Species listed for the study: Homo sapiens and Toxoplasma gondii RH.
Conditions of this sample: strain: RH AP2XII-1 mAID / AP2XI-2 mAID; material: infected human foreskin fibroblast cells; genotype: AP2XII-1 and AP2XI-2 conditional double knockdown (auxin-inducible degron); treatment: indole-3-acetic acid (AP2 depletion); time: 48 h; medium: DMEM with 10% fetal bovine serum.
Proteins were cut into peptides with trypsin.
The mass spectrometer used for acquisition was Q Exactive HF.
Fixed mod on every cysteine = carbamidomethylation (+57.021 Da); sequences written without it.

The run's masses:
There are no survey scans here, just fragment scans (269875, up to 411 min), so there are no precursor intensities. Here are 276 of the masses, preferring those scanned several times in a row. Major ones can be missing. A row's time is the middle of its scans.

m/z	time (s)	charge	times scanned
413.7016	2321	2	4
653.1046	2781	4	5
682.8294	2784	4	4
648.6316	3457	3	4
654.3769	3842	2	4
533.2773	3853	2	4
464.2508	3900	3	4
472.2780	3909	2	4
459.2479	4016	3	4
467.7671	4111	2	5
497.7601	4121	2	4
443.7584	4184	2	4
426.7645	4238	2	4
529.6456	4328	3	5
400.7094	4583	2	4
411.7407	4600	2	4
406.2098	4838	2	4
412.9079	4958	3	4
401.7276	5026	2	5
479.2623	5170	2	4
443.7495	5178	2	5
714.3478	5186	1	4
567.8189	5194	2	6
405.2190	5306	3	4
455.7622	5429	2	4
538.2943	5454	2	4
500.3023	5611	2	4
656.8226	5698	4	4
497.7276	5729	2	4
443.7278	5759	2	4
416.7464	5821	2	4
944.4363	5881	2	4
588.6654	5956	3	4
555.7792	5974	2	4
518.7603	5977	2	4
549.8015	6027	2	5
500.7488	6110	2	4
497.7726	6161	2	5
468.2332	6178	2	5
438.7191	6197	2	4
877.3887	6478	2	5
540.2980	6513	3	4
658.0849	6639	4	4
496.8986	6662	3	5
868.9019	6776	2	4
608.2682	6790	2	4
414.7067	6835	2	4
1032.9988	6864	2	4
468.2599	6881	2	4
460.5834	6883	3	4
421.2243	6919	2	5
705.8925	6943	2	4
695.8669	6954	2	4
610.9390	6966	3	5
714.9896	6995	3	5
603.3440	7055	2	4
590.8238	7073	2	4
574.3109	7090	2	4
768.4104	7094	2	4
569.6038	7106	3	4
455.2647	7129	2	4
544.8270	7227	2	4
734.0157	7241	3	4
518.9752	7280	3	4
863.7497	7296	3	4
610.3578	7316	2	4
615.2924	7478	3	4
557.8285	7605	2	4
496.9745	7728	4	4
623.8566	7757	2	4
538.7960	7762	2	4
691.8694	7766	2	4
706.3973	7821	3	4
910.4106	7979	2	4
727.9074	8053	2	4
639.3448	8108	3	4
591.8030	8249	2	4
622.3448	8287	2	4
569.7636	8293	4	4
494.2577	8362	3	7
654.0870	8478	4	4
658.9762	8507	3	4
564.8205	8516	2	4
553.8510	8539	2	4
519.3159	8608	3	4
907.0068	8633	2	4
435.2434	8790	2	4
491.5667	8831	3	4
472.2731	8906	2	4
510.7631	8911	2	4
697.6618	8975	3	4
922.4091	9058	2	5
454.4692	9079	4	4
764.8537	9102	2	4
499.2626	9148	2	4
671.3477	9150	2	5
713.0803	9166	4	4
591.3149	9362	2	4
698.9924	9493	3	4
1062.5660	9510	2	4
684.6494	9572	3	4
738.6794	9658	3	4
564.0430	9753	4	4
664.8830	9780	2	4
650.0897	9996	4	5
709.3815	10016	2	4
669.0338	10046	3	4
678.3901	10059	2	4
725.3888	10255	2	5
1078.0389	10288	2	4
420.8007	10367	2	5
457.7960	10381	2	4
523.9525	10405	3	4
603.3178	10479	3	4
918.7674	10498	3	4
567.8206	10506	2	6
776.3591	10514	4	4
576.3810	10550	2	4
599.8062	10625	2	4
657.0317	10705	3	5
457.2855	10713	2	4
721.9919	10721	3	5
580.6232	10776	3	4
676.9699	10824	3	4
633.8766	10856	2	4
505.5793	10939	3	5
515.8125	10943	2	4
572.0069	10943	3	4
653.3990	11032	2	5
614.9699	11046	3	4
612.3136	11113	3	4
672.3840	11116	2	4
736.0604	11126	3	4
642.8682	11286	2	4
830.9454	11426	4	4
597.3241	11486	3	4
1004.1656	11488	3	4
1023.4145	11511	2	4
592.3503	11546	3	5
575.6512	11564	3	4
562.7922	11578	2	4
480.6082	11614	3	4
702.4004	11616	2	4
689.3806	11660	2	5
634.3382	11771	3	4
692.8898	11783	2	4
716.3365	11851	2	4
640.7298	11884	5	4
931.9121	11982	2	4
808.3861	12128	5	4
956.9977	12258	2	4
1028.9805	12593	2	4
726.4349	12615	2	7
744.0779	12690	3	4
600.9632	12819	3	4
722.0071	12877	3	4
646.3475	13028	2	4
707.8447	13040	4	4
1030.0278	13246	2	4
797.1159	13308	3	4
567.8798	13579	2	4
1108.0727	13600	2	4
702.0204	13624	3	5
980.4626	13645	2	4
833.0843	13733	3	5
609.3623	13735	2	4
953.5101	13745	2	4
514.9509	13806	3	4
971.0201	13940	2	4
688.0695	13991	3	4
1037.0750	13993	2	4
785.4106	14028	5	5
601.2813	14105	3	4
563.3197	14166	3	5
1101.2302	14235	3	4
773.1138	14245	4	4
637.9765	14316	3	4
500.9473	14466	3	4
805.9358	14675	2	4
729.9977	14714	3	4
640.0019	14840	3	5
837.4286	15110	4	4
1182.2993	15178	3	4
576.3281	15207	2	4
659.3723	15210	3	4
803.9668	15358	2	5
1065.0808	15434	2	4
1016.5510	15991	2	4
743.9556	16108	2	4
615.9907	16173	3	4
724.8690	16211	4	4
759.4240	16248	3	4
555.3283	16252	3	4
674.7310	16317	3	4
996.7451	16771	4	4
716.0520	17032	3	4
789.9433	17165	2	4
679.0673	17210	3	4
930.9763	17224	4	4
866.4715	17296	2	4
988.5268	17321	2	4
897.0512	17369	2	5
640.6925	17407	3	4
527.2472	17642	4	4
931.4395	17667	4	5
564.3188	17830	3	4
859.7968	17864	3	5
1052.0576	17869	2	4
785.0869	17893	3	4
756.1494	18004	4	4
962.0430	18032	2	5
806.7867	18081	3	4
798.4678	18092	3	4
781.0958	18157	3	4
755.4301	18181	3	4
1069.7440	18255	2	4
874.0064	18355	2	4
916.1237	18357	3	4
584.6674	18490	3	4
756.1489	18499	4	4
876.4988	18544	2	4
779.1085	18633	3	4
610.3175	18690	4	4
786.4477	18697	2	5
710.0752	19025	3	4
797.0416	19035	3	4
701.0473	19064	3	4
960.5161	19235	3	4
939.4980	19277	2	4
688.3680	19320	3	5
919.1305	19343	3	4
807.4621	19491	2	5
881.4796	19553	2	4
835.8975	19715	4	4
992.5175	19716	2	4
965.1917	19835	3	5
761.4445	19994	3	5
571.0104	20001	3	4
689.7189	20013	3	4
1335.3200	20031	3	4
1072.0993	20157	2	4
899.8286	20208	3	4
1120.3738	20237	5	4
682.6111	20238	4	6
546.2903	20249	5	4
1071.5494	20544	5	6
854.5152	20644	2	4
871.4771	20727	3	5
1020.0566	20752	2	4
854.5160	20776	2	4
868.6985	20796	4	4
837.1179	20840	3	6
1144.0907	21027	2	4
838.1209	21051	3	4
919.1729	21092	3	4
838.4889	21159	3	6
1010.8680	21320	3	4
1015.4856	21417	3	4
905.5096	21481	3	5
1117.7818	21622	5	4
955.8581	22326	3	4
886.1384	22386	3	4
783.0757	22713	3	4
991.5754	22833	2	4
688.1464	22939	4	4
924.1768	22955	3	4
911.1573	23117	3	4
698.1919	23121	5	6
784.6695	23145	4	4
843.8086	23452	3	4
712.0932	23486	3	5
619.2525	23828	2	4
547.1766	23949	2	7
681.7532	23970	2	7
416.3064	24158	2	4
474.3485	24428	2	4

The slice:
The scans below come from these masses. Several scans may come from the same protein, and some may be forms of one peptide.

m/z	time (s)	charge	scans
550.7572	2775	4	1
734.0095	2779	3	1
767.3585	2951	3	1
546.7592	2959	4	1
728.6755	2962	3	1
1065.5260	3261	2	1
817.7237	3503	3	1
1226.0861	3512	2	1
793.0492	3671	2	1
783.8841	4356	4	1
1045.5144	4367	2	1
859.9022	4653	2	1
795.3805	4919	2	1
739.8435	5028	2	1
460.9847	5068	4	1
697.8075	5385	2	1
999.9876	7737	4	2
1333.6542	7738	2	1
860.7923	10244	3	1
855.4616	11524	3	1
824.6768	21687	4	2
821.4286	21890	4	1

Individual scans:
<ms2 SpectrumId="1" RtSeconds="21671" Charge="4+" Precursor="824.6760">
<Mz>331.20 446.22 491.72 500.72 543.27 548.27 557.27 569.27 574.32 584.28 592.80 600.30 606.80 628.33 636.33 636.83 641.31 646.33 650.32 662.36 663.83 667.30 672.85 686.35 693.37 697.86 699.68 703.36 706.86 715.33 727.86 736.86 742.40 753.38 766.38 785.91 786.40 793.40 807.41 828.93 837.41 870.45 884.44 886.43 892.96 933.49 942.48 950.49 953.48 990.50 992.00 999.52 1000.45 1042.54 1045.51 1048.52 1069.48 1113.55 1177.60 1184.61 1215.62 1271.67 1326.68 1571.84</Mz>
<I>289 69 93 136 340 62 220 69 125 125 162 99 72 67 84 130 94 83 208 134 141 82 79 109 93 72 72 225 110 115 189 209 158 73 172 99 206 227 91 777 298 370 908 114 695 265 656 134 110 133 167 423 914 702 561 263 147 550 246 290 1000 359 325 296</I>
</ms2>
Putative peptide: M[+15.9949]LTHKEDEIVSLVQALEQGLDQVEKDPSK (prob. 99%)
Protein: Putative eIF4-gamma/eIF5/eIF2b-epsilon carboxy-terminal domain protein (BN1205_100380, B9PJ24, Toxoplasma gondii)
Ions assigned: 331.20 (y3), 446.22 (y4), 491.72 (b8-H2O^2), 500.72 (b8^2), 548.27 (b9-H2O^2), 557.27 (b9^2), 574.32 (y5), 606.80 (b10^2), 641.31 (b11-H2O^2), 650.32 (b11^2), 663.83 (y12-NH3^2), 686.35 (y6-NH3), 697.86 (b12-H2O^2), 703.36 (y6), 706.86 (b12^2), 727.86 (y13-H2O^2), 736.86 (y13^2), 793.40 (y14^2), 828.93 (y15^2), 884.44 (y16-NH3^2), 892.96 (y16^2), 933.49 (y17-H2O^2), 942.48 (y17^2), 1000.45 (b8), 1042.54 (y19^2), 1045.51 (y9), 1215.62 (y11), 1326.68 (y24-NH3^2)

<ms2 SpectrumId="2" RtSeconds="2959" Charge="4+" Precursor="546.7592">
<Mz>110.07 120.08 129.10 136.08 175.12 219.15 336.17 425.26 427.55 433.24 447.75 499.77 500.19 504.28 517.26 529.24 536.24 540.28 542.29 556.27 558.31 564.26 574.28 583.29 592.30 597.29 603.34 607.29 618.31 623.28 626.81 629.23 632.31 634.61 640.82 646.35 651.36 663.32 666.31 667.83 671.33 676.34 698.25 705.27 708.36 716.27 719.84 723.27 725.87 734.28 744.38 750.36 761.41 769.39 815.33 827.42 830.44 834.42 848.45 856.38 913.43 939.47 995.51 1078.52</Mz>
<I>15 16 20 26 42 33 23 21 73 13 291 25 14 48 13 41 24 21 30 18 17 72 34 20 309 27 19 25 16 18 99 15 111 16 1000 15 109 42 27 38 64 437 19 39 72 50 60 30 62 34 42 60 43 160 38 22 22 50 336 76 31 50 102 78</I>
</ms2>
Putative peptide: GGMGSGAESVAPSSDSRPEHLR (prob. 90%)
Protein: Putative eIF4-gamma/eIF5/eIF2b-epsilon carboxy-terminal domain protein (BN1205_100380, B9PJ24, Toxoplasma gondii)
Ions assigned: 110.07 (imm H), 175.12 (y1), 425.26 (y3), 427.55 (y11^3), 447.75 (y7^2), 500.19 (b7-H2O), 583.29 (y10-H2O^2), 592.30 (y10^2), 629.23 (b8-H2O), 632.31 (y11-NH3^2), 640.82 (y11^2), 651.36 (y5), 667.83 (y12-NH3^2), 676.34 (y12^2), 716.27 (b9-H2O), 725.87 (y13^2), 734.28 (b9), 769.39 (y14^2), 815.33 (b10-H2O)

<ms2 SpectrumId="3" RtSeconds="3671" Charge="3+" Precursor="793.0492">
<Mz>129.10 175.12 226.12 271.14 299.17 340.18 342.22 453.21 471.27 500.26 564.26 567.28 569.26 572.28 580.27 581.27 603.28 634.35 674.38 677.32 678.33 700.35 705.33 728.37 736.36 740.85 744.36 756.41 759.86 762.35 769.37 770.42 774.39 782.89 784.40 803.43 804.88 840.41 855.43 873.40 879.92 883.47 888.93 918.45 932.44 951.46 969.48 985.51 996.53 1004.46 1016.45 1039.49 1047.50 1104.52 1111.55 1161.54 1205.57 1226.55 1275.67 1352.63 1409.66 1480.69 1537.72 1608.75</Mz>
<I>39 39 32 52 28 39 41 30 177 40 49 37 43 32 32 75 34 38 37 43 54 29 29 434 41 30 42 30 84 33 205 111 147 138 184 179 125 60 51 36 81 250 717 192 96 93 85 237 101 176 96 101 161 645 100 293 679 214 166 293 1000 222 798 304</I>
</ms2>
Putative peptide: AAAGVSGSPAAGAGFTGEDEEELKR (prob. 99%)
Protein: Putative eIF4-gamma/eIF5/eIF2b-epsilon carboxy-terminal domain protein (BN1205_100380, B9PJ24, Toxoplasma gondii)
Ions assigned: 175.12 (y1), 271.14 (b4), 299.17 (internal-AAGV), 603.28 (y10^2), 674.38 (y5), 705.33 (y12^2), 740.85 (y13^2), 769.37 (y24^3), 803.43 (y6), 804.88 (y15^2), 879.92 (y17-H2O^2), 888.93 (y17^2), 918.45 (y7), 932.44 (y18^2), 1004.46 (y20^2), 1047.50 (y8), 1104.52 (y9), 1205.57 (y10), 1352.63 (y11), 1409.66 (y12), 1480.69 (y13), 1537.72 (y14), 1608.75 (y15)

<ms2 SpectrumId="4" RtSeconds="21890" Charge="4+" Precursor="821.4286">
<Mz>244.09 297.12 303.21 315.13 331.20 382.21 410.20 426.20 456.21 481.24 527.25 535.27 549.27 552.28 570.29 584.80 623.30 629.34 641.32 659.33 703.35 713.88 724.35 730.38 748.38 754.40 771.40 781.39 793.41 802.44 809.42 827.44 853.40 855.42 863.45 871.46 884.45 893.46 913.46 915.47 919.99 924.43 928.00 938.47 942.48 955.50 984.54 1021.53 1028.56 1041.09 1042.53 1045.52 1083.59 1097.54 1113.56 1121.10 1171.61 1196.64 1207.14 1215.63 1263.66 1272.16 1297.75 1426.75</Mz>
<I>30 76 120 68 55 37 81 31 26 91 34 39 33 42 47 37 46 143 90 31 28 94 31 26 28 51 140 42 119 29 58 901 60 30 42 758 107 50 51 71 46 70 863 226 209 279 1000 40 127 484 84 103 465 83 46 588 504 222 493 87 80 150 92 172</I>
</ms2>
Putative peptide: MLTHKEDEIVSLVQALEQGLDQVEKDPSK picked at isotope +3 (prob. 90%)
Protein: Putative eIF4-gamma/eIF5/eIF2b-epsilon carboxy-terminal domain protein (BN1205_100380, B9PJ24, Toxoplasma gondii)
Ions assigned: 331.20 (y3), 549.27 (b9^2), 703.35 (y6), 748.38 (b13^2), 793.41 (y14^2), 802.44 (y7), 855.42 (b7), 884.45 (y16-NH3^2), 913.46 (y8-NH3), 942.48 (y17^2), 1042.53 (y19^2), 1045.52 (y9), 1097.54 (b9), 1215.63 (y11)

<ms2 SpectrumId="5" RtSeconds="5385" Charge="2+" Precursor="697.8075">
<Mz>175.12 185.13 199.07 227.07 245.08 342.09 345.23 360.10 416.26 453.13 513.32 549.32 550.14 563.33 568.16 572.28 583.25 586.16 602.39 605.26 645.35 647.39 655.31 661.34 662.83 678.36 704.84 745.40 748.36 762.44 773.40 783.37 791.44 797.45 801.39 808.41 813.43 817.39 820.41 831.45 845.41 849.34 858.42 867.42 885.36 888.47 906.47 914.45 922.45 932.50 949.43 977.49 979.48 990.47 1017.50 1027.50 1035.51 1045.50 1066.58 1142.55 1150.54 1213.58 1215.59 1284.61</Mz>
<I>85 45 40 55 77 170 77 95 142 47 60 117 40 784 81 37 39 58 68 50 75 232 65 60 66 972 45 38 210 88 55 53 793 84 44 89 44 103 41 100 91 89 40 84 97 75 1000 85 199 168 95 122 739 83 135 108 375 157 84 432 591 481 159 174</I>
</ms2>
Putative peptide: EDDEDLDFAAVR (prob. 99%)
Protein: Putative eIF4-gamma/eIF5/eIF2b-epsilon carboxy-terminal domain protein (BN1205_100380, B9PJ24, Toxoplasma gondii)
Ions assigned: 175.12 (y1), 227.07 (b2-H2O), 245.08 (b2), 342.09 (b3-H2O), 345.23 (y3), 360.10 (b3), 416.26 (y4), 563.33 (y5), 586.16 (b5-H2O), 661.34 (y6-NH3), 678.36 (y6), 791.44 (y7), 888.47 (y8-H2O), 906.47 (y8), 1017.50 (y9-H2O), 1035.51 (y9), 1150.54 (y10)

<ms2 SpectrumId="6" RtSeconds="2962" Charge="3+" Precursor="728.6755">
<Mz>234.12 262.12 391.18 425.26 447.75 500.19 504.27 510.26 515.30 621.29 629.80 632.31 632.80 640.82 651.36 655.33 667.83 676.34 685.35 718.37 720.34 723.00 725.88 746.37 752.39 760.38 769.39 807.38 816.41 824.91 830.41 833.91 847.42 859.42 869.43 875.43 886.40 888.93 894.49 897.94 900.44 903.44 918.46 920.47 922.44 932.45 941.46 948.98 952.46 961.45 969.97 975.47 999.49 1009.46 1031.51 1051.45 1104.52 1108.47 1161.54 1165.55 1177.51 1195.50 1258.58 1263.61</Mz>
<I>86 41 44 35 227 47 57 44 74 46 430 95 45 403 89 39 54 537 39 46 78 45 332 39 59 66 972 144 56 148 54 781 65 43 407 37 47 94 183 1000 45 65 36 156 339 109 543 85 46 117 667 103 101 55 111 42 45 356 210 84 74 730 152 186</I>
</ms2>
Same neutral mass as scan 2, at another charge and at about the same time. The peaks in common include that scan's y3, y5, y7^2, y11^2, y12^2, y13^2 and y14^2.
Putative peptide: GGMGSGAESVAPSSDSRPEHLR (prob. 99%)
Protein: Putative eIF4-gamma/eIF5/eIF2b-epsilon carboxy-terminal domain protein (BN1205_100380, B9PJ24, Toxoplasma gondii)
Ions assigned: 425.26 (y3), 447.75 (y7^2), 500.19 (b7-H2O), 632.31 (y11-NH3^2), 640.82 (y11^2), 651.36 (y5), 667.83 (y12-NH3^2), 676.34 (y12^2), 723.00 (prec-NH3^3), 725.88 (y13^2), 769.39 (y14^2), 824.91 (y15-H2O^2), 833.91 (y15^2), 869.43 (y16^2), 888.93 (y17-H2O^2), 894.49 (y7), 897.94 (y17^2), 932.45 (y18-H2O^2), 941.46 (y18^2), 961.45 (y19-NH3^2), 969.97 (y19^2), 1263.61 (y11-NH3)

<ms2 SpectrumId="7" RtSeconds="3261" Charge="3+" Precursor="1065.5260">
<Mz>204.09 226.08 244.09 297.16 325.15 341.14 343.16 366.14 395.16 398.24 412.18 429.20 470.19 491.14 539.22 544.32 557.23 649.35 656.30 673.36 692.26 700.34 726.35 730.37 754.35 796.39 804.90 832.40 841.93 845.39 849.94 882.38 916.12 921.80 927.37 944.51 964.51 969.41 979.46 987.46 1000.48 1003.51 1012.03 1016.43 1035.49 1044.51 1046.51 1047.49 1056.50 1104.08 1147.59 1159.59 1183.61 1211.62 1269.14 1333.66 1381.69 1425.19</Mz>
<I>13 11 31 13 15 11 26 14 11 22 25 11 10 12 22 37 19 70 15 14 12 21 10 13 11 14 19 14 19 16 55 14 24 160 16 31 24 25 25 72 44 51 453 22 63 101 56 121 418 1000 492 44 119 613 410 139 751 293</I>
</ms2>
Putative peptide: ENVSPEN[+0.9840]GASPSPPSSRPLESQSALESKPGR picked at isotope +2 (prob. 65%) / ENVSPENGASPSPPSSRPLESQSALESKPGR picked at isotope +3 (prob. 25%)
Protein: Putative eIF4-gamma/eIF5/eIF2b-epsilon carboxy-terminal domain protein (BN1205_100380, B9PJ24, Toxoplasma gondii)
Ions assigned (top candidate): 226.08 (b2-H2O), 244.09 (b2), 325.15 (b3-H2O), 343.16 (b3), 412.18 (b4-H2O), 470.19 (internal-PEN[+0.9840]GA), 544.32 (y5), 673.36 (y6), 944.51 (y9), 1003.51 (y19-NH3^2), 1012.03 (y19^2), 1104.08 (y21^2), 1147.59 (y22^2), 1211.62 (y24^2), 1269.14 (y25^2), 1333.66 (y26^2)

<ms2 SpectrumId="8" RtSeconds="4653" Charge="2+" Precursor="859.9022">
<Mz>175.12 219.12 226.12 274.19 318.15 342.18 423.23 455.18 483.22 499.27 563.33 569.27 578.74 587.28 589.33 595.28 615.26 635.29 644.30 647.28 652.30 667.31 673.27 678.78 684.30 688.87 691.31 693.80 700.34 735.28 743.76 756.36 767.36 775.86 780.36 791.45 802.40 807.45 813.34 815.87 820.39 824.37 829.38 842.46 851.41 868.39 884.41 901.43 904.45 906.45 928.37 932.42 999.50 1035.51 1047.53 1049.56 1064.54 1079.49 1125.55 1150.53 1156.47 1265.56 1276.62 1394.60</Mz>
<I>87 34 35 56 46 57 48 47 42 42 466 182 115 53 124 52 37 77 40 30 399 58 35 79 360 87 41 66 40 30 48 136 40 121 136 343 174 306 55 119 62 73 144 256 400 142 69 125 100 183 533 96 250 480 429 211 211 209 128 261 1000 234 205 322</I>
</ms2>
Compared with scan 5, the neutral mass is about 324.19 Da heavier. Shared peaks include scan 5's y1, y5, y7, y8, y9 and y10. Shifted by that mass: that scan's b2 to 569.27 (b5 here), b3 to 684.30 (b6 here).
Putative peptide: APREDDEDLDFAAVR (prob. 99%)
Protein: Putative eIF4-gamma/eIF5/eIF2b-epsilon carboxy-terminal domain protein (BN1205_100380, B9PJ24, Toxoplasma gondii)
Ions assigned: 175.12 (y1), 274.19 (y2), 563.33 (y5), 569.27 (b5), 578.74 (b10^2), 678.78 (b12-H2O^2), 684.30 (b6), 767.36 (y13-NH3^2), 775.86 (y13^2), 791.45 (y7), 813.34 (b7), 815.87 (y14-NH3^2), 824.37 (y14^2), 851.41 (prec-NH3^2), 906.45 (y8), 928.37 (b8), 1035.51 (y9), 1150.53 (y10), 1156.47 (b10), 1265.56 (y11), 1394.60 (y12)

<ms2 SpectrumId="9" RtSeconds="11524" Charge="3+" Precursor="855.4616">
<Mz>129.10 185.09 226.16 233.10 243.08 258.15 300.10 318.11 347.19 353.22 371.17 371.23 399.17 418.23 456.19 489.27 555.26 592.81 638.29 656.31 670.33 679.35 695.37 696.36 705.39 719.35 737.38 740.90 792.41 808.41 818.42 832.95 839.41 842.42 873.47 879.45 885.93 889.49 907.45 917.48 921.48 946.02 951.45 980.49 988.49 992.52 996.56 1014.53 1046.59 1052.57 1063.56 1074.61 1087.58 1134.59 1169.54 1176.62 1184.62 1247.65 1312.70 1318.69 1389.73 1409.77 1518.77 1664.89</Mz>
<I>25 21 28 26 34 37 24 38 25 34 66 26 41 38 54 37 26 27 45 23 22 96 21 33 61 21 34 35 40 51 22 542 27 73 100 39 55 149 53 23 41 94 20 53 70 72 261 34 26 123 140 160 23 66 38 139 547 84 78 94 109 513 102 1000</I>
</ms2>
Putative peptide: EMGVGVTLLPSAPKPVDEAALAAAEK (prob. 99%)
Protein: Putative eIF4-gamma/eIF5/eIF2b-epsilon carboxy-terminal domain protein (BN1205_100380, B9PJ24, Toxoplasma gondii)
Ions assigned: 129.10 (y1-H2O), 185.09 (internal-PS), 226.16 (internal-PK), 233.10 (a2), 243.08 (b2-H2O), 258.15 (y2-H2O), 300.10 (b3-H2O), 318.11 (b3), 347.19 (y3), 371.23 (internal-GVTL), 399.17 (b4-H2O), 418.23 (y4), 456.19 (b5-H2O), 489.27 (y5), 555.26 (b6-H2O), 592.81 (y12^2), 656.31 (b7-H2O), 705.39 (y14^2), 740.90 (y15^2), 832.95 (y17^2), 873.47 (y9), 889.49 (y18^2), 946.02 (y19^2), 988.49 (y10), 996.56 (y20^2), 1074.61 (y22^2), 1087.58 (y11), 1184.62 (y12), 1312.70 (y13), 1409.77 (y14), 1664.89 (y17)

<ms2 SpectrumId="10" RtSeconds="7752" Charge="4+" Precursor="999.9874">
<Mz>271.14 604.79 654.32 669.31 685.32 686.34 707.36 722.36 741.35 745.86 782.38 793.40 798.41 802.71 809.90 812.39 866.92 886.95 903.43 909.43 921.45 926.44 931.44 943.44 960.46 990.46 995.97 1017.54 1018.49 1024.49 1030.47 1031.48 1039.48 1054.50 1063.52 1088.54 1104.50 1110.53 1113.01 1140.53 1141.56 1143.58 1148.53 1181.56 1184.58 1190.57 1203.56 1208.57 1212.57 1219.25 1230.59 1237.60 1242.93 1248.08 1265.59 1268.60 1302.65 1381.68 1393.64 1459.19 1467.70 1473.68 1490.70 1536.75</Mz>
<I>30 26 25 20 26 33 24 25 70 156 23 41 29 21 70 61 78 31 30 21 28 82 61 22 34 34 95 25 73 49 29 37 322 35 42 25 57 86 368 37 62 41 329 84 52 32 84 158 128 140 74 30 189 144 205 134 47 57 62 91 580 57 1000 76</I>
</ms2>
Putative peptide: AAQASQQIQHPAASLAQAFSEENKPGAGPGQNASSSFSAR (prob. 99%)
Protein: Putative eIF4-gamma/eIF5/eIF2b-epsilon carboxy-terminal domain protein (BN1205_100380, B9PJ24, Toxoplasma gondii)
Ions assigned: 271.14 (b3), 604.79 (y12^2), 654.32 (y6), 685.32 (b7), 686.34 (b14-H2O^2), 741.35 (y7), 745.86 (y16^2), 798.41 (b8), 809.90 (y17^2), 812.39 (y8), 866.92 (y18^2), 886.95 (b18^2), 909.43 (b9-NH3), 926.44 (y9), 931.44 (y19^2), 995.97 (y20^2), 1024.49 (b31^3), 1030.47 (y21-H2O^2), 1039.48 (y21^2), 1054.50 (y10), 1063.52 (b10), 1104.50 (y22-NH3^2), 1113.01 (y22^2), 1148.53 (y23^2), 1181.56 (b23-NH3^2), 1190.57 (y12-H2O), 1203.56 (y24-H2O^2), 1208.57 (y12), 1212.57 (y24^2), 1219.25 (y36^3), 1242.93 (y37^3), 1248.08 (y25^2), 1265.59 (y13), 1302.65 (b13), 1393.64 (y15), 1459.19 (y30-NH3^2), 1467.70 (y30^2), 1473.68 (y16-NH3), 1490.70 (y16)

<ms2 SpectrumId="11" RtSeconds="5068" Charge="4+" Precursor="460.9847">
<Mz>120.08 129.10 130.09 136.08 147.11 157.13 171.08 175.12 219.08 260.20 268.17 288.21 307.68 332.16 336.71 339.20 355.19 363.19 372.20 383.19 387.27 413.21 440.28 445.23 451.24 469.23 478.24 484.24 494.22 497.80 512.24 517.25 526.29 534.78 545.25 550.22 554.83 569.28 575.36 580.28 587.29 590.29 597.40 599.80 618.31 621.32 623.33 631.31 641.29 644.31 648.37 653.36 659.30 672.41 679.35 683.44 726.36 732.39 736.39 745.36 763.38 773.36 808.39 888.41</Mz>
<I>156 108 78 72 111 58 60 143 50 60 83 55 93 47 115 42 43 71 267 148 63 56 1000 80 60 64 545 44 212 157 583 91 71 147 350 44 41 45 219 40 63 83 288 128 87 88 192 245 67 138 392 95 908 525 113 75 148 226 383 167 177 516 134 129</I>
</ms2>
Putative peptide: MRQEVELPDEPWRR (prob. 99%)
Protein: Putative eIF4-gamma/eIF5/eIF2b-epsilon carboxy-terminal domain protein (BN1205_100380, B9PJ24, Toxoplasma gondii)
Ions assigned: 175.12 (y1), 307.68 (y4^2), 363.19 (y5-H2O^2), 372.20 (y5^2), 469.23 (y7-H2O^2), 478.24 (y7^2), 517.25 (a4), 534.78 (y8^2), 545.25 (b4), 569.28 (internal-EPWR), 590.29 (y9-H2O^2), 644.31 (b5), 726.36 (y5-NH3), 773.36 (b6)

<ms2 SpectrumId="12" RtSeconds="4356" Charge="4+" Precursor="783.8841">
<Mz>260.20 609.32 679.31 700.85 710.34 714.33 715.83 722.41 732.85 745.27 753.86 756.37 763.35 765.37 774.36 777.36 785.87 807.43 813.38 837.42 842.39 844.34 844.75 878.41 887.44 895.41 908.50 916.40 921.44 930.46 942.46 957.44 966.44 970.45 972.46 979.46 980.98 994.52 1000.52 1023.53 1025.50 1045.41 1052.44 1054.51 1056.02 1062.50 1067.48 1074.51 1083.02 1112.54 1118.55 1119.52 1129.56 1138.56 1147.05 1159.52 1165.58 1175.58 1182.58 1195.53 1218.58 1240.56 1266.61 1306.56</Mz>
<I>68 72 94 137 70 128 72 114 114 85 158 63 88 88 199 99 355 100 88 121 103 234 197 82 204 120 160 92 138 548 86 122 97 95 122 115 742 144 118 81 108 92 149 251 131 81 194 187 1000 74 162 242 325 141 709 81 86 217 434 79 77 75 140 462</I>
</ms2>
Relative to scan 3, the neutral mass is about 755.38 Da heavier. Moved by the same mass, divided by the ion's charge: that scan's y10^2 to 980.98 (y16^2 here), y12^2 to 1083.02 (y18^2 here), y13^2 to 1118.55 (y19^2 here), y15^2 to 1182.58 (y21^2 here), y17^2 to 1266.61 (y23^2 here).
Putative peptide: AAAGVSGSPAAGAGFTGEDEEELKRQEELQK (prob. 90%)
Protein: Putative eIF4-gamma/eIF5/eIF2b-epsilon carboxy-terminal domain protein (BN1205_100380, B9PJ24, Toxoplasma gondii)
Ions assigned: 837.42 (y13^2), 844.75 (y23^3), 921.44 (y15-H2O^2), 930.46 (y15^2), 972.46 (y16-NH3^2), 980.98 (y16^2), 1025.50 (b14), 1054.51 (y17^2), 1074.51 (y18-NH3^2), 1083.02 (y18^2), 1118.55 (y19^2), 1147.05 (y20^2), 1182.58 (y21^2), 1266.61 (y23^2)

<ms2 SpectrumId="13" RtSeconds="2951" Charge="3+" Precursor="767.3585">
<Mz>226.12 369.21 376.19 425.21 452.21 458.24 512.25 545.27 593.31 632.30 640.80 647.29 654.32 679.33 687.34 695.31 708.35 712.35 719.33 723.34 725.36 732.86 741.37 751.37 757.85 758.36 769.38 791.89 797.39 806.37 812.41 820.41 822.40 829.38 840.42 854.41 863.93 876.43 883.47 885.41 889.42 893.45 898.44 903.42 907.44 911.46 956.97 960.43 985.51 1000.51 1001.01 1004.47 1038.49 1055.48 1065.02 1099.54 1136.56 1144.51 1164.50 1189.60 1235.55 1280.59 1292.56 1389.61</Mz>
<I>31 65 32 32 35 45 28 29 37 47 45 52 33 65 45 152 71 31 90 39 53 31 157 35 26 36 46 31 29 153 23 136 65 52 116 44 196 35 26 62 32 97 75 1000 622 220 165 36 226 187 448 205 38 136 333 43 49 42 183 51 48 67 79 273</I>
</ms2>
Putative peptide: PAAGGASVTGAAPGACTPSSSSPGER (prob. 99%)
Protein: Putative eIF4-gamma/eIF5/eIF2b-epsilon carboxy-terminal domain protein (BN1205_100380, B9PJ24, Toxoplasma gondii)
Ions assigned: 226.12 (internal-APG), 425.21 (b6), 452.21 (y9^2), 458.24 (y4), 512.25 (b7), 545.27 (y5), 593.31 (b8-H2O), 632.30 (y6), 695.31 (y14^2), 719.33 (y7), 751.37 (b10-H2O), 769.38 (b10), 806.37 (y8), 822.40 (b11-H2O), 840.42 (b11), 883.47 (a12), 885.41 (y9-H2O), 893.45 (b12-H2O), 903.42 (y9), 911.46 (b12), 1004.47 (y10), 1164.50 (y11), 1292.56 (y13), 1389.61 (y14)

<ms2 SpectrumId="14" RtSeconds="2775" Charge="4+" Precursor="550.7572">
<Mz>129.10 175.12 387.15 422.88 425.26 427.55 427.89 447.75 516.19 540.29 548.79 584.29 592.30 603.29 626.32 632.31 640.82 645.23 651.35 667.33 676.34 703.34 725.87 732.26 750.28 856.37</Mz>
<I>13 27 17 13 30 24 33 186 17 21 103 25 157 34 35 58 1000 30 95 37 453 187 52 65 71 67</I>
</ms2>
Compared with scan 2, this peptide measures about 15.99 Da heavier. Recurring here: that scan's y3, y5, y7^2, y10^2, y11^2, y11^3, y12^2 and y13^2. Shifted by that mass: scan 2's b9 to 750.28.
Putative peptide: GGM[+15.9949]GSGAESVAPSSDSRPEHLR (prob. 90%)
Protein: Putative eIF4-gamma/eIF5/eIF2b-epsilon carboxy-terminal domain protein (BN1205_100380, B9PJ24, Toxoplasma gondii)
Ions assigned: 175.12 (y1), 387.15 (internal-PSSD), 425.26 (y3), 427.55 (y11^3), 427.89 (y11^3 isotope), 447.75 (y7^2), 516.19 (b7-H2O), 548.79 (y9^2), 592.30 (y10^2), 632.31 (y11-NH3^2), 640.82 (y11^2), 645.23 (b8-H2O), 651.35 (y5), 667.33 (y12-H2O^2), 676.34 (y12^2), 725.87 (y13^2), 732.26 (b9-H2O), 750.28 (b9)

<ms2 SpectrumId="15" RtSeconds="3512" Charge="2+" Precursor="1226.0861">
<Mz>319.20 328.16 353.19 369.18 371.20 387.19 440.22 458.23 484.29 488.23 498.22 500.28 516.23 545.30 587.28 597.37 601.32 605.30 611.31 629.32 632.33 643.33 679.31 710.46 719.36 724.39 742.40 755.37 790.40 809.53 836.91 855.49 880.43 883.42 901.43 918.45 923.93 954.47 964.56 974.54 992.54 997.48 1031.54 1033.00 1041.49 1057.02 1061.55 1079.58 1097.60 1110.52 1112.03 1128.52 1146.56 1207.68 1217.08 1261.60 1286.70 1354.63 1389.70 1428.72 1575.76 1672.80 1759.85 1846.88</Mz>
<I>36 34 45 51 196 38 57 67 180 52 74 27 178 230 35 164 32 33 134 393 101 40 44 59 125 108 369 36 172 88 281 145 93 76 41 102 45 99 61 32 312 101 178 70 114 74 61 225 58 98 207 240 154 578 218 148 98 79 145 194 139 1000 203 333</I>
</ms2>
Putative peptide: EVSAAFSSPGEKDDLQASSPETAK (prob. 99%)
Protein: Putative eIF4-gamma/eIF5/eIF2b-epsilon carboxy-terminal domain protein (BN1205_100380, B9PJ24, Toxoplasma gondii)
Ions assigned: 319.20 (y3), 369.18 (b4-H2O), 387.19 (b4), 440.22 (b5-H2O), 458.23 (b5), 545.30 (y5), 587.28 (b6-H2O), 605.30 (b6), 632.33 (y6), 719.36 (y7), 790.40 (y8), 836.91 (y16^2), 880.43 (y17^2), 901.43 (y9-NH3), 918.45 (y9), 923.93 (y18^2), 997.48 (y19^2), 1031.54 (y10), 1033.00 (y20^2), 1112.03 (y22^2), 1146.56 (y11), 1217.08 (prec-H2O^2), 1261.60 (y12), 1389.70 (y13), 1575.76 (y15), 1672.80 (y16), 1759.85 (y17), 1846.88 (y18)

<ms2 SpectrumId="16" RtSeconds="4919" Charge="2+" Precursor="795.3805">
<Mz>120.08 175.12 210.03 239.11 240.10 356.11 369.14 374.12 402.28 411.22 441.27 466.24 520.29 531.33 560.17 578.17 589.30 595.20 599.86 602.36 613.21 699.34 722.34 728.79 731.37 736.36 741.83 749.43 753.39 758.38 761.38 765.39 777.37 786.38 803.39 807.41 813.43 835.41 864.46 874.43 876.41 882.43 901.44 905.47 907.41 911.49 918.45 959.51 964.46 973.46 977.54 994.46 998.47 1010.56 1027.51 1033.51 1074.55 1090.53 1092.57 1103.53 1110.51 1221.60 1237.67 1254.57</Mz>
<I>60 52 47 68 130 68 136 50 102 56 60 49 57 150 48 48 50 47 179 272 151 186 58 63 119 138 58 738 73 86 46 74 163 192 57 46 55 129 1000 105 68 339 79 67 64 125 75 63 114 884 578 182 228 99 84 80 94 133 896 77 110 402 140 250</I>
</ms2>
Putative peptide: [-17.0265]-QQEEDLDFAEVRK (prob. 99%)
Protein: Putative eIF4-gamma/eIF5/eIF2b-epsilon carboxy-terminal domain protein (BN1205_100380, B9PJ24, Toxoplasma gondii)
Ions assigned: 120.08 (imm F), 240.10 (b2), 356.11 (internal-EED-H2O), 369.14 (b3), 374.12 (internal-EED), 402.28 (y3), 531.33 (y4), 595.20 (b5-H2O), 602.36 (y5), 613.21 (b5), 749.43 (y6), 864.46 (y7), 977.54 (y8), 1074.55 (y9-H2O), 1092.57 (y9), 1221.60 (y10)

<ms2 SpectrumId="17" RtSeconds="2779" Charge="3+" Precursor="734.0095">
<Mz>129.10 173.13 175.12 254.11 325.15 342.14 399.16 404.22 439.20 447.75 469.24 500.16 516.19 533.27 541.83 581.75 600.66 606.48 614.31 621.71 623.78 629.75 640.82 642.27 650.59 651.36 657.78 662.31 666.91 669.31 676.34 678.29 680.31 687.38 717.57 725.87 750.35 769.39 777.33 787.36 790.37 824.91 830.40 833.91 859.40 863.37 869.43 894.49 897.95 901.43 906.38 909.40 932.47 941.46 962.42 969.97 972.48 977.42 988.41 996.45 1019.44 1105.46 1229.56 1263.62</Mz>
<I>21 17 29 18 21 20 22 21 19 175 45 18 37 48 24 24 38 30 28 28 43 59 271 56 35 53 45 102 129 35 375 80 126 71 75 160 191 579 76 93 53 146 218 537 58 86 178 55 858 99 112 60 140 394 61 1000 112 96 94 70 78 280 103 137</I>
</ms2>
Same neutral mass as scan 14, in a different charge state and at about the same time. Shared peaks include scan 14's y1, y5, y7^2, y11^2, y12^2 and y13^2.
Putative peptide: GGM[+15.9949]GSGAESVAPSSDSRPEHLR (prob. 99%)
Protein: Putative eIF4-gamma/eIF5/eIF2b-epsilon carboxy-terminal domain protein (BN1205_100380, B9PJ24, Toxoplasma gondii)
Ions assigned: 175.12 (y1), 342.14 (b5-CH4SO), 399.16 (b6-CH4SO), 447.75 (y7^2), 516.19 (b7-H2O), 640.82 (y11^2), 651.36 (y5), 676.34 (y12^2), 725.87 (y13^2), 769.39 (y14^2), 824.91 (y15-H2O^2), 833.91 (y15^2), 869.43 (y16^2), 894.49 (y7), 897.95 (y17^2), 941.46 (y18^2), 969.97 (y19^2), 1263.62 (y11-NH3)

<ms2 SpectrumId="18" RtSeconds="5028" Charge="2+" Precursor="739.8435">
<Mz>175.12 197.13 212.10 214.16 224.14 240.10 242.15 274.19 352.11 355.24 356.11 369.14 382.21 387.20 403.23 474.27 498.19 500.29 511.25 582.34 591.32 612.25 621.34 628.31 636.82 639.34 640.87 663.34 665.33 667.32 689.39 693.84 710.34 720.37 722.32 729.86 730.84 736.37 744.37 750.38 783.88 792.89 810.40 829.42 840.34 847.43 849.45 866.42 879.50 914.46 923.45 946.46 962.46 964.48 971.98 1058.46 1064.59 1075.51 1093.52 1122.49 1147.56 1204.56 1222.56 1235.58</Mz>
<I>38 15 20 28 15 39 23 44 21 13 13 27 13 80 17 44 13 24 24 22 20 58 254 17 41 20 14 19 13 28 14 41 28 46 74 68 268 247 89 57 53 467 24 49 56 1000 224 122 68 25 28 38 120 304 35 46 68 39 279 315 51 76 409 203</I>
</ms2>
Putative peptide: QQEEDLDFAEVR (prob. 99%)
Protein: Putative eIF4-gamma/eIF5/eIF2b-epsilon carboxy-terminal domain protein (BN1205_100380, B9PJ24, Toxoplasma gondii)
Ions assigned: 175.12 (y1), 240.10 (b2-NH3), 274.19 (y2), 369.14 (b3-NH3), 403.23 (y3), 474.27 (y4), 498.19 (b4-NH3), 621.34 (y5), 730.84 (prec-H2O^2), 736.37 (y6), 840.34 (b7-H2O), 849.45 (y7), 946.46 (y8-H2O), 964.48 (y8), 1075.51 (y9-H2O), 1093.52 (y9), 1204.56 (y10-H2O), 1222.56 (y10)

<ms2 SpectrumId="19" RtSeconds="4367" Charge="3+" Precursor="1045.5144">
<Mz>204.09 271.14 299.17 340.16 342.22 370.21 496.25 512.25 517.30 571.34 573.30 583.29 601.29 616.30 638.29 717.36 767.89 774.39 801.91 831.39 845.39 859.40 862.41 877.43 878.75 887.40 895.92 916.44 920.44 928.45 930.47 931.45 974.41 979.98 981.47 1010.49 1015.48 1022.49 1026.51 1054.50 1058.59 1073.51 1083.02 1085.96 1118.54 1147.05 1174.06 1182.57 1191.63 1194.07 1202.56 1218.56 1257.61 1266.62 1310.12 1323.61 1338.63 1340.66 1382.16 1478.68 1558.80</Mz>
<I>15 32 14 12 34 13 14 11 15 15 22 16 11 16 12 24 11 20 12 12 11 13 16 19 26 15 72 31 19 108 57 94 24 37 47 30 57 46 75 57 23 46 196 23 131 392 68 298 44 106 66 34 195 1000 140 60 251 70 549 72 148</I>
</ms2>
Putative peptide: AAAGVSGSPAAGAGFTGEDEEELKRQEELQK picked at isotope +2 (prob. 90%)
Protein: Putative eIF4-gamma/eIF5/eIF2b-epsilon carboxy-terminal domain protein (BN1205_100380, B9PJ24, Toxoplasma gondii)
Ions assigned: 271.14 (b4), 299.17 (internal-AAGV), 342.22 (a5), 370.21 (b5), 496.25 (b7-H2O), 517.30 (y4), 573.30 (a8), 583.29 (b8-H2O), 601.29 (b8), 774.39 (y6), 1054.50 (y17^2), 1058.59 (y8), 1083.02 (y18^2), 1118.54 (y19^2), 1147.05 (y20^2), 1174.06 (y21-NH3^2), 1182.57 (y21^2), 1257.61 (y23-H2O^2), 1266.62 (y23^2), 1310.12 (y24^2), 1338.63 (y25^2), 1382.16 (y26^2), 1558.80 (y12)

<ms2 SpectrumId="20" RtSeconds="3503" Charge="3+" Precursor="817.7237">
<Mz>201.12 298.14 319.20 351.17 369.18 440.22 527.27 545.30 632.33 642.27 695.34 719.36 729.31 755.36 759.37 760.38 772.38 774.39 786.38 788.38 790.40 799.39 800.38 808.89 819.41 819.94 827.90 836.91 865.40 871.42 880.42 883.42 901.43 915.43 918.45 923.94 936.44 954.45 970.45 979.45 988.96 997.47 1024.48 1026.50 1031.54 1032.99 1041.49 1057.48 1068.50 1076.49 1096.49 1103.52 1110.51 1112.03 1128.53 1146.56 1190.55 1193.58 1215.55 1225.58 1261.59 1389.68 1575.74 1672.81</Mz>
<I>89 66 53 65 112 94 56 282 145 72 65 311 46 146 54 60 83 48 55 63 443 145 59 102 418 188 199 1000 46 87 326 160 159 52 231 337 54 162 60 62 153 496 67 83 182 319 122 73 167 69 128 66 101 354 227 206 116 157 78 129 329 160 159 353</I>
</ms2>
Same neutral mass as scan 15, in a different charge state and at about the same time. Recurring here: that scan's y15, y16, y16^2, y17^2, y18^2, y19^2, y20^2 and y22^2.
Putative peptide: EVSAAFSSPGEKDDLQASSPETAK (prob. 99%)
Protein: Putative eIF4-gamma/eIF5/eIF2b-epsilon carboxy-terminal domain protein (BN1205_100380, B9PJ24, Toxoplasma gondii)
Ions assigned: 201.12 (a2), 298.14 (b3-H2O), 319.20 (y3), 369.18 (b4-H2O), 440.22 (b5-H2O), 545.30 (y5), 632.33 (y6), 695.34 (y13^2), 719.36 (y7), 772.38 (y8-H2O), 788.38 (y15^2), 790.40 (y8), 827.90 (y16-H2O^2), 836.91 (y16^2), 871.42 (y17-H2O^2), 880.42 (y17^2), 901.43 (y9-NH3), 915.43 (b10-H2O), 918.45 (y9), 923.94 (y18^2), 988.96 (y19-NH3^2), 997.47 (y19^2), 1024.48 (y20-NH3^2), 1031.54 (y10), 1032.99 (y20^2), 1068.50 (y21^2), 1103.52 (y22-NH3^2), 1112.03 (y22^2), 1146.56 (y11), 1261.59 (y12), 1389.68 (y13), 1575.74 (y15), 1672.81 (y16)

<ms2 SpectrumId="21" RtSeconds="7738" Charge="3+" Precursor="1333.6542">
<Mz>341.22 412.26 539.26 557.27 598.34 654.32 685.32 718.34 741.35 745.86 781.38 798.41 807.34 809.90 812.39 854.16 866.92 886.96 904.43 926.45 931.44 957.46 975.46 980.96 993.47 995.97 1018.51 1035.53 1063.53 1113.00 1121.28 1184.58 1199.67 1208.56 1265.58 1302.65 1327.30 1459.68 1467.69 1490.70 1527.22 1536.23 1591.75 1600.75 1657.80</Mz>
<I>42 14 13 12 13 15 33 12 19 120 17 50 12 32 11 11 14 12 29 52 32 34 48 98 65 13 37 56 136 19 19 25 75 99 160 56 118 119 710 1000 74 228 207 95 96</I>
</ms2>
Putative peptide: AAQASQQIQHPAASLAQAFSEENKPGAGPGQNASSSFSAR picked at isotope +2 (prob. 90%)
Protein: Putative eIF4-gamma/eIF5/eIF2b-epsilon carboxy-terminal domain protein (BN1205_100380, B9PJ24, Toxoplasma gondii)
Ions assigned: 539.26 (b6-H2O), 557.27 (b6), 654.32 (y6), 685.32 (b7), 741.35 (y7), 745.86 (y16^2), 781.38 (b8-NH3), 798.41 (b8), 809.90 (y17^2), 812.39 (y8), 866.92 (y18^2), 886.96 (b18^2), 926.45 (y9), 931.44 (y19^2), 995.97 (y20^2), 1035.53 (a10), 1063.53 (b10), 1113.00 (y22^2), 1208.56 (y12), 1265.58 (y13), 1302.65 (b13), 1327.30 (prec-NH3^3), 1467.69 (y30^2), 1490.70 (y16), 1527.22 (b31-H2O^2), 1536.23 (b31^2), 1591.75 (y32-NH3^2), 1600.75 (y17-H2O)

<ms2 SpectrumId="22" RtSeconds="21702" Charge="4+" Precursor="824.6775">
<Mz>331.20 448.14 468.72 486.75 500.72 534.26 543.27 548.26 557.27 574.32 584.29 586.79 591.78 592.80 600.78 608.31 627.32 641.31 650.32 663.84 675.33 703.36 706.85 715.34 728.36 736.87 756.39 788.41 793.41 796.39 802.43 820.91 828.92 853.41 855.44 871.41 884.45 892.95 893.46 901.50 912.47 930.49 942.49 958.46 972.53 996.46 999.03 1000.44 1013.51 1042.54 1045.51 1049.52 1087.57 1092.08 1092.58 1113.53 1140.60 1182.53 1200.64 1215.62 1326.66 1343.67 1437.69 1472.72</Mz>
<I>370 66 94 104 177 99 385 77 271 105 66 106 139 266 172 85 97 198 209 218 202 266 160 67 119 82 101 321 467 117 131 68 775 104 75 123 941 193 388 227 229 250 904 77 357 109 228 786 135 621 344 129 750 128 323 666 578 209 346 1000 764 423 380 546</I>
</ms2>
The same precursor as scan 1. The peaks in common include that scan's y9, y11, y13^2, y14^2, y15^2, y16^2, y17^2 and y19^2.
Putative peptide: M[+15.9949]LTHKEDEIVSLVQALEQGLDQVEKDPSK (prob. 99%)
Protein: Putative eIF4-gamma/eIF5/eIF2b-epsilon carboxy-terminal domain protein (BN1205_100380, B9PJ24, Toxoplasma gondii)
Ions assigned: 331.20 (y3), 500.72 (b8^2), 548.26 (b9-H2O^2), 557.27 (b9^2), 574.32 (y5), 608.31 (y11^2), 641.31 (b11-H2O^2), 650.32 (b11^2), 663.84 (y12-NH3^2), 703.36 (y6), 706.85 (b12^2), 736.87 (y13^2), 756.39 (b13^2), 793.41 (y14^2), 802.43 (y7), 828.92 (y15^2), 871.41 (b7), 884.45 (y16-NH3^2), 892.95 (y16^2), 930.49 (y8), 942.49 (y17^2), 999.03 (y18^2), 1000.44 (b8), 1042.54 (y19^2), 1045.51 (y9), 1049.52 (b9-CH4SO), 1092.08 (y20^2), 1092.58 (y20^2 isotope), 1113.53 (b9), 1140.60 (y10-H2O), 1215.62 (y11), 1326.66 (y12-NH3), 1343.67 (y12), 1472.72 (y13)

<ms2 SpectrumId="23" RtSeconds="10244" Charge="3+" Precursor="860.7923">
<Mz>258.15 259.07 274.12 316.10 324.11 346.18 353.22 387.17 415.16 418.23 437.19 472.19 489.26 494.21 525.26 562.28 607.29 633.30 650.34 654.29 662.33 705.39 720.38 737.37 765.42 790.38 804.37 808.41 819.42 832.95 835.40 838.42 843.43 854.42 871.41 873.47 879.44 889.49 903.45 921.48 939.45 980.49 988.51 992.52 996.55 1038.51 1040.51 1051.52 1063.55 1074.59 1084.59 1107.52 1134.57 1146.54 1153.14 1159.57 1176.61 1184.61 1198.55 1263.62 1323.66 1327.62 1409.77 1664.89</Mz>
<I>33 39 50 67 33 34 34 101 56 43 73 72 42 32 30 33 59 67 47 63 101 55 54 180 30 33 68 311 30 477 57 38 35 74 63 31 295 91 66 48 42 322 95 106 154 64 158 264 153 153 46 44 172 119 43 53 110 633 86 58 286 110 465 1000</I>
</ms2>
Against scan 9, this peptide measures about 15.99 Da heavier. Shared peaks include scan 9's y12, y14, y14^2, y17, y17^2, y18^2, y20^2 and y22^2.
Putative peptide: EM[+15.9949]GVGVTLLPSAPKPVDEAALAAAEK (prob. 90%)
Protein: Putative eIF4-gamma/eIF5/eIF2b-epsilon carboxy-terminal domain protein (BN1205_100380, B9PJ24, Toxoplasma gondii)
Ions assigned: 258.15 (y2-H2O), 259.07 (b2-H2O), 316.10 (b3-H2O), 415.16 (b4-H2O), 418.23 (y4), 472.19 (b5-H2O), 489.26 (y5), 525.26 (b6-CH4SO), 705.39 (y14^2), 832.95 (y17^2), 873.47 (y9), 889.49 (y18^2), 988.51 (y10), 996.55 (y20^2), 1074.59 (y22^2), 1184.61 (y12), 1409.77 (y14), 1664.89 (y17)

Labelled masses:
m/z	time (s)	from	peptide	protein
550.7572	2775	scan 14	GGM[+15.9949]GSGAESVAPSSDSRPEHLR	Putative eIF4-gamma/eIF5/eIF2b-epsilon carboxy-terminal domain protein (B9PJ24)
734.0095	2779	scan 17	GGM[+15.9949]GSGAESVAPSSDSRPEHLR	Putative eIF4-gamma/eIF5/eIF2b-epsilon carboxy-terminal domain protein (B9PJ24)
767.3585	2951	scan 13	PAAGGASVTGAAPGACTPSSSSPGER	Putative eIF4-gamma/eIF5/eIF2b-epsilon carboxy-terminal domain protein (B9PJ24)
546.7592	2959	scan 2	GGMGSGAESVAPSSDSRPEHLR	Putative eIF4-gamma/eIF5/eIF2b-epsilon carboxy-terminal domain protein (B9PJ24)
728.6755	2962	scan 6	GGMGSGAESVAPSSDSRPEHLR	Putative eIF4-gamma/eIF5/eIF2b-epsilon carboxy-terminal domain protein (B9PJ24)
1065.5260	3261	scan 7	ENVSPEN[+0.9840]GASPSPPSSRPLESQSALESKPGR picked at isotope +2 (uncertain)	Putative eIF4-gamma/eIF5/eIF2b-epsilon carboxy-terminal domain protein (B9PJ24)
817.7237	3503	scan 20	EVSAAFSSPGEKDDLQASSPETAK	Putative eIF4-gamma/eIF5/eIF2b-epsilon carboxy-terminal domain protein (B9PJ24)
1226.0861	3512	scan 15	EVSAAFSSPGEKDDLQASSPETAK	Putative eIF4-gamma/eIF5/eIF2b-epsilon carboxy-terminal domain protein (B9PJ24)
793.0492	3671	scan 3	AAAGVSGSPAAGAGFTGEDEEELKR	Putative eIF4-gamma/eIF5/eIF2b-epsilon carboxy-terminal domain protein (B9PJ24)
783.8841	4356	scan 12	AAAGVSGSPAAGAGFTGEDEEELKRQEELQK	Putative eIF4-gamma/eIF5/eIF2b-epsilon carboxy-terminal domain protein (B9PJ24)
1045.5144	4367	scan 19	AAAGVSGSPAAGAGFTGEDEEELKRQEELQK picked at isotope +2	Putative eIF4-gamma/eIF5/eIF2b-epsilon carboxy-terminal domain protein (B9PJ24)
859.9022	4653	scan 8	APREDDEDLDFAAVR	Putative eIF4-gamma/eIF5/eIF2b-epsilon carboxy-terminal domain protein (B9PJ24)
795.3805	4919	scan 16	[-17.0265]-QQEEDLDFAEVRK	Putative eIF4-gamma/eIF5/eIF2b-epsilon carboxy-terminal domain protein (B9PJ24)
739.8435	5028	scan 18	QQEEDLDFAEVR	Putative eIF4-gamma/eIF5/eIF2b-epsilon carboxy-terminal domain protein (B9PJ24)
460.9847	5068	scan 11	MRQEVELPDEPWRR	Putative eIF4-gamma/eIF5/eIF2b-epsilon carboxy-terminal domain protein (B9PJ24)
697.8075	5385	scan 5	EDDEDLDFAAVR	Putative eIF4-gamma/eIF5/eIF2b-epsilon carboxy-terminal domain protein (B9PJ24)
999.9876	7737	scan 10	AAQASQQIQHPAASLAQAFSEENKPGAGPGQNASSSFSAR	Putative eIF4-gamma/eIF5/eIF2b-epsilon carboxy-terminal domain protein (B9PJ24)
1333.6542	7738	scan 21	AAQASQQIQHPAASLAQAFSEENKPGAGPGQNASSSFSAR picked at isotope +2	Putative eIF4-gamma/eIF5/eIF2b-epsilon carboxy-terminal domain protein (B9PJ24)
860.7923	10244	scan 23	EM[+15.9949]GVGVTLLPSAPKPVDEAALAAAEK	Putative eIF4-gamma/eIF5/eIF2b-epsilon carboxy-terminal domain protein (B9PJ24)
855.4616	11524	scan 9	EMGVGVTLLPSAPKPVDEAALAAAEK	Putative eIF4-gamma/eIF5/eIF2b-epsilon carboxy-terminal domain protein (B9PJ24)
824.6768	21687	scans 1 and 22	M[+15.9949]LTHKEDEIVSLVQALEQGLDQVEKDPSK	Putative eIF4-gamma/eIF5/eIF2b-epsilon carboxy-terminal domain protein (B9PJ24)
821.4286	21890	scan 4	MLTHKEDEIVSLVQALEQGLDQVEKDPSK picked at isotope +3	Putative eIF4-gamma/eIF5/eIF2b-epsilon carboxy-terminal domain protein (B9PJ24)

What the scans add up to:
- Scans 1, 2, 3, 4, 5, 6, 7, 8, 9, 10, 11, 12, 13, 14, 15, 16, 17, 18, 19, 20, 21, 22 and 23: 14 peptides of Putative eIF4-gamma/eIF5/eIF2b-epsilon carboxy-terminal domain protein (BN1205_100380, B9PJ24, Toxoplasma gondii). These scans cover residues 18-43, 99-112, 172-184, 198-212, 217-238, 250-280, 334-383, 413-452, 513-543 and 569-597 of its 780 residues.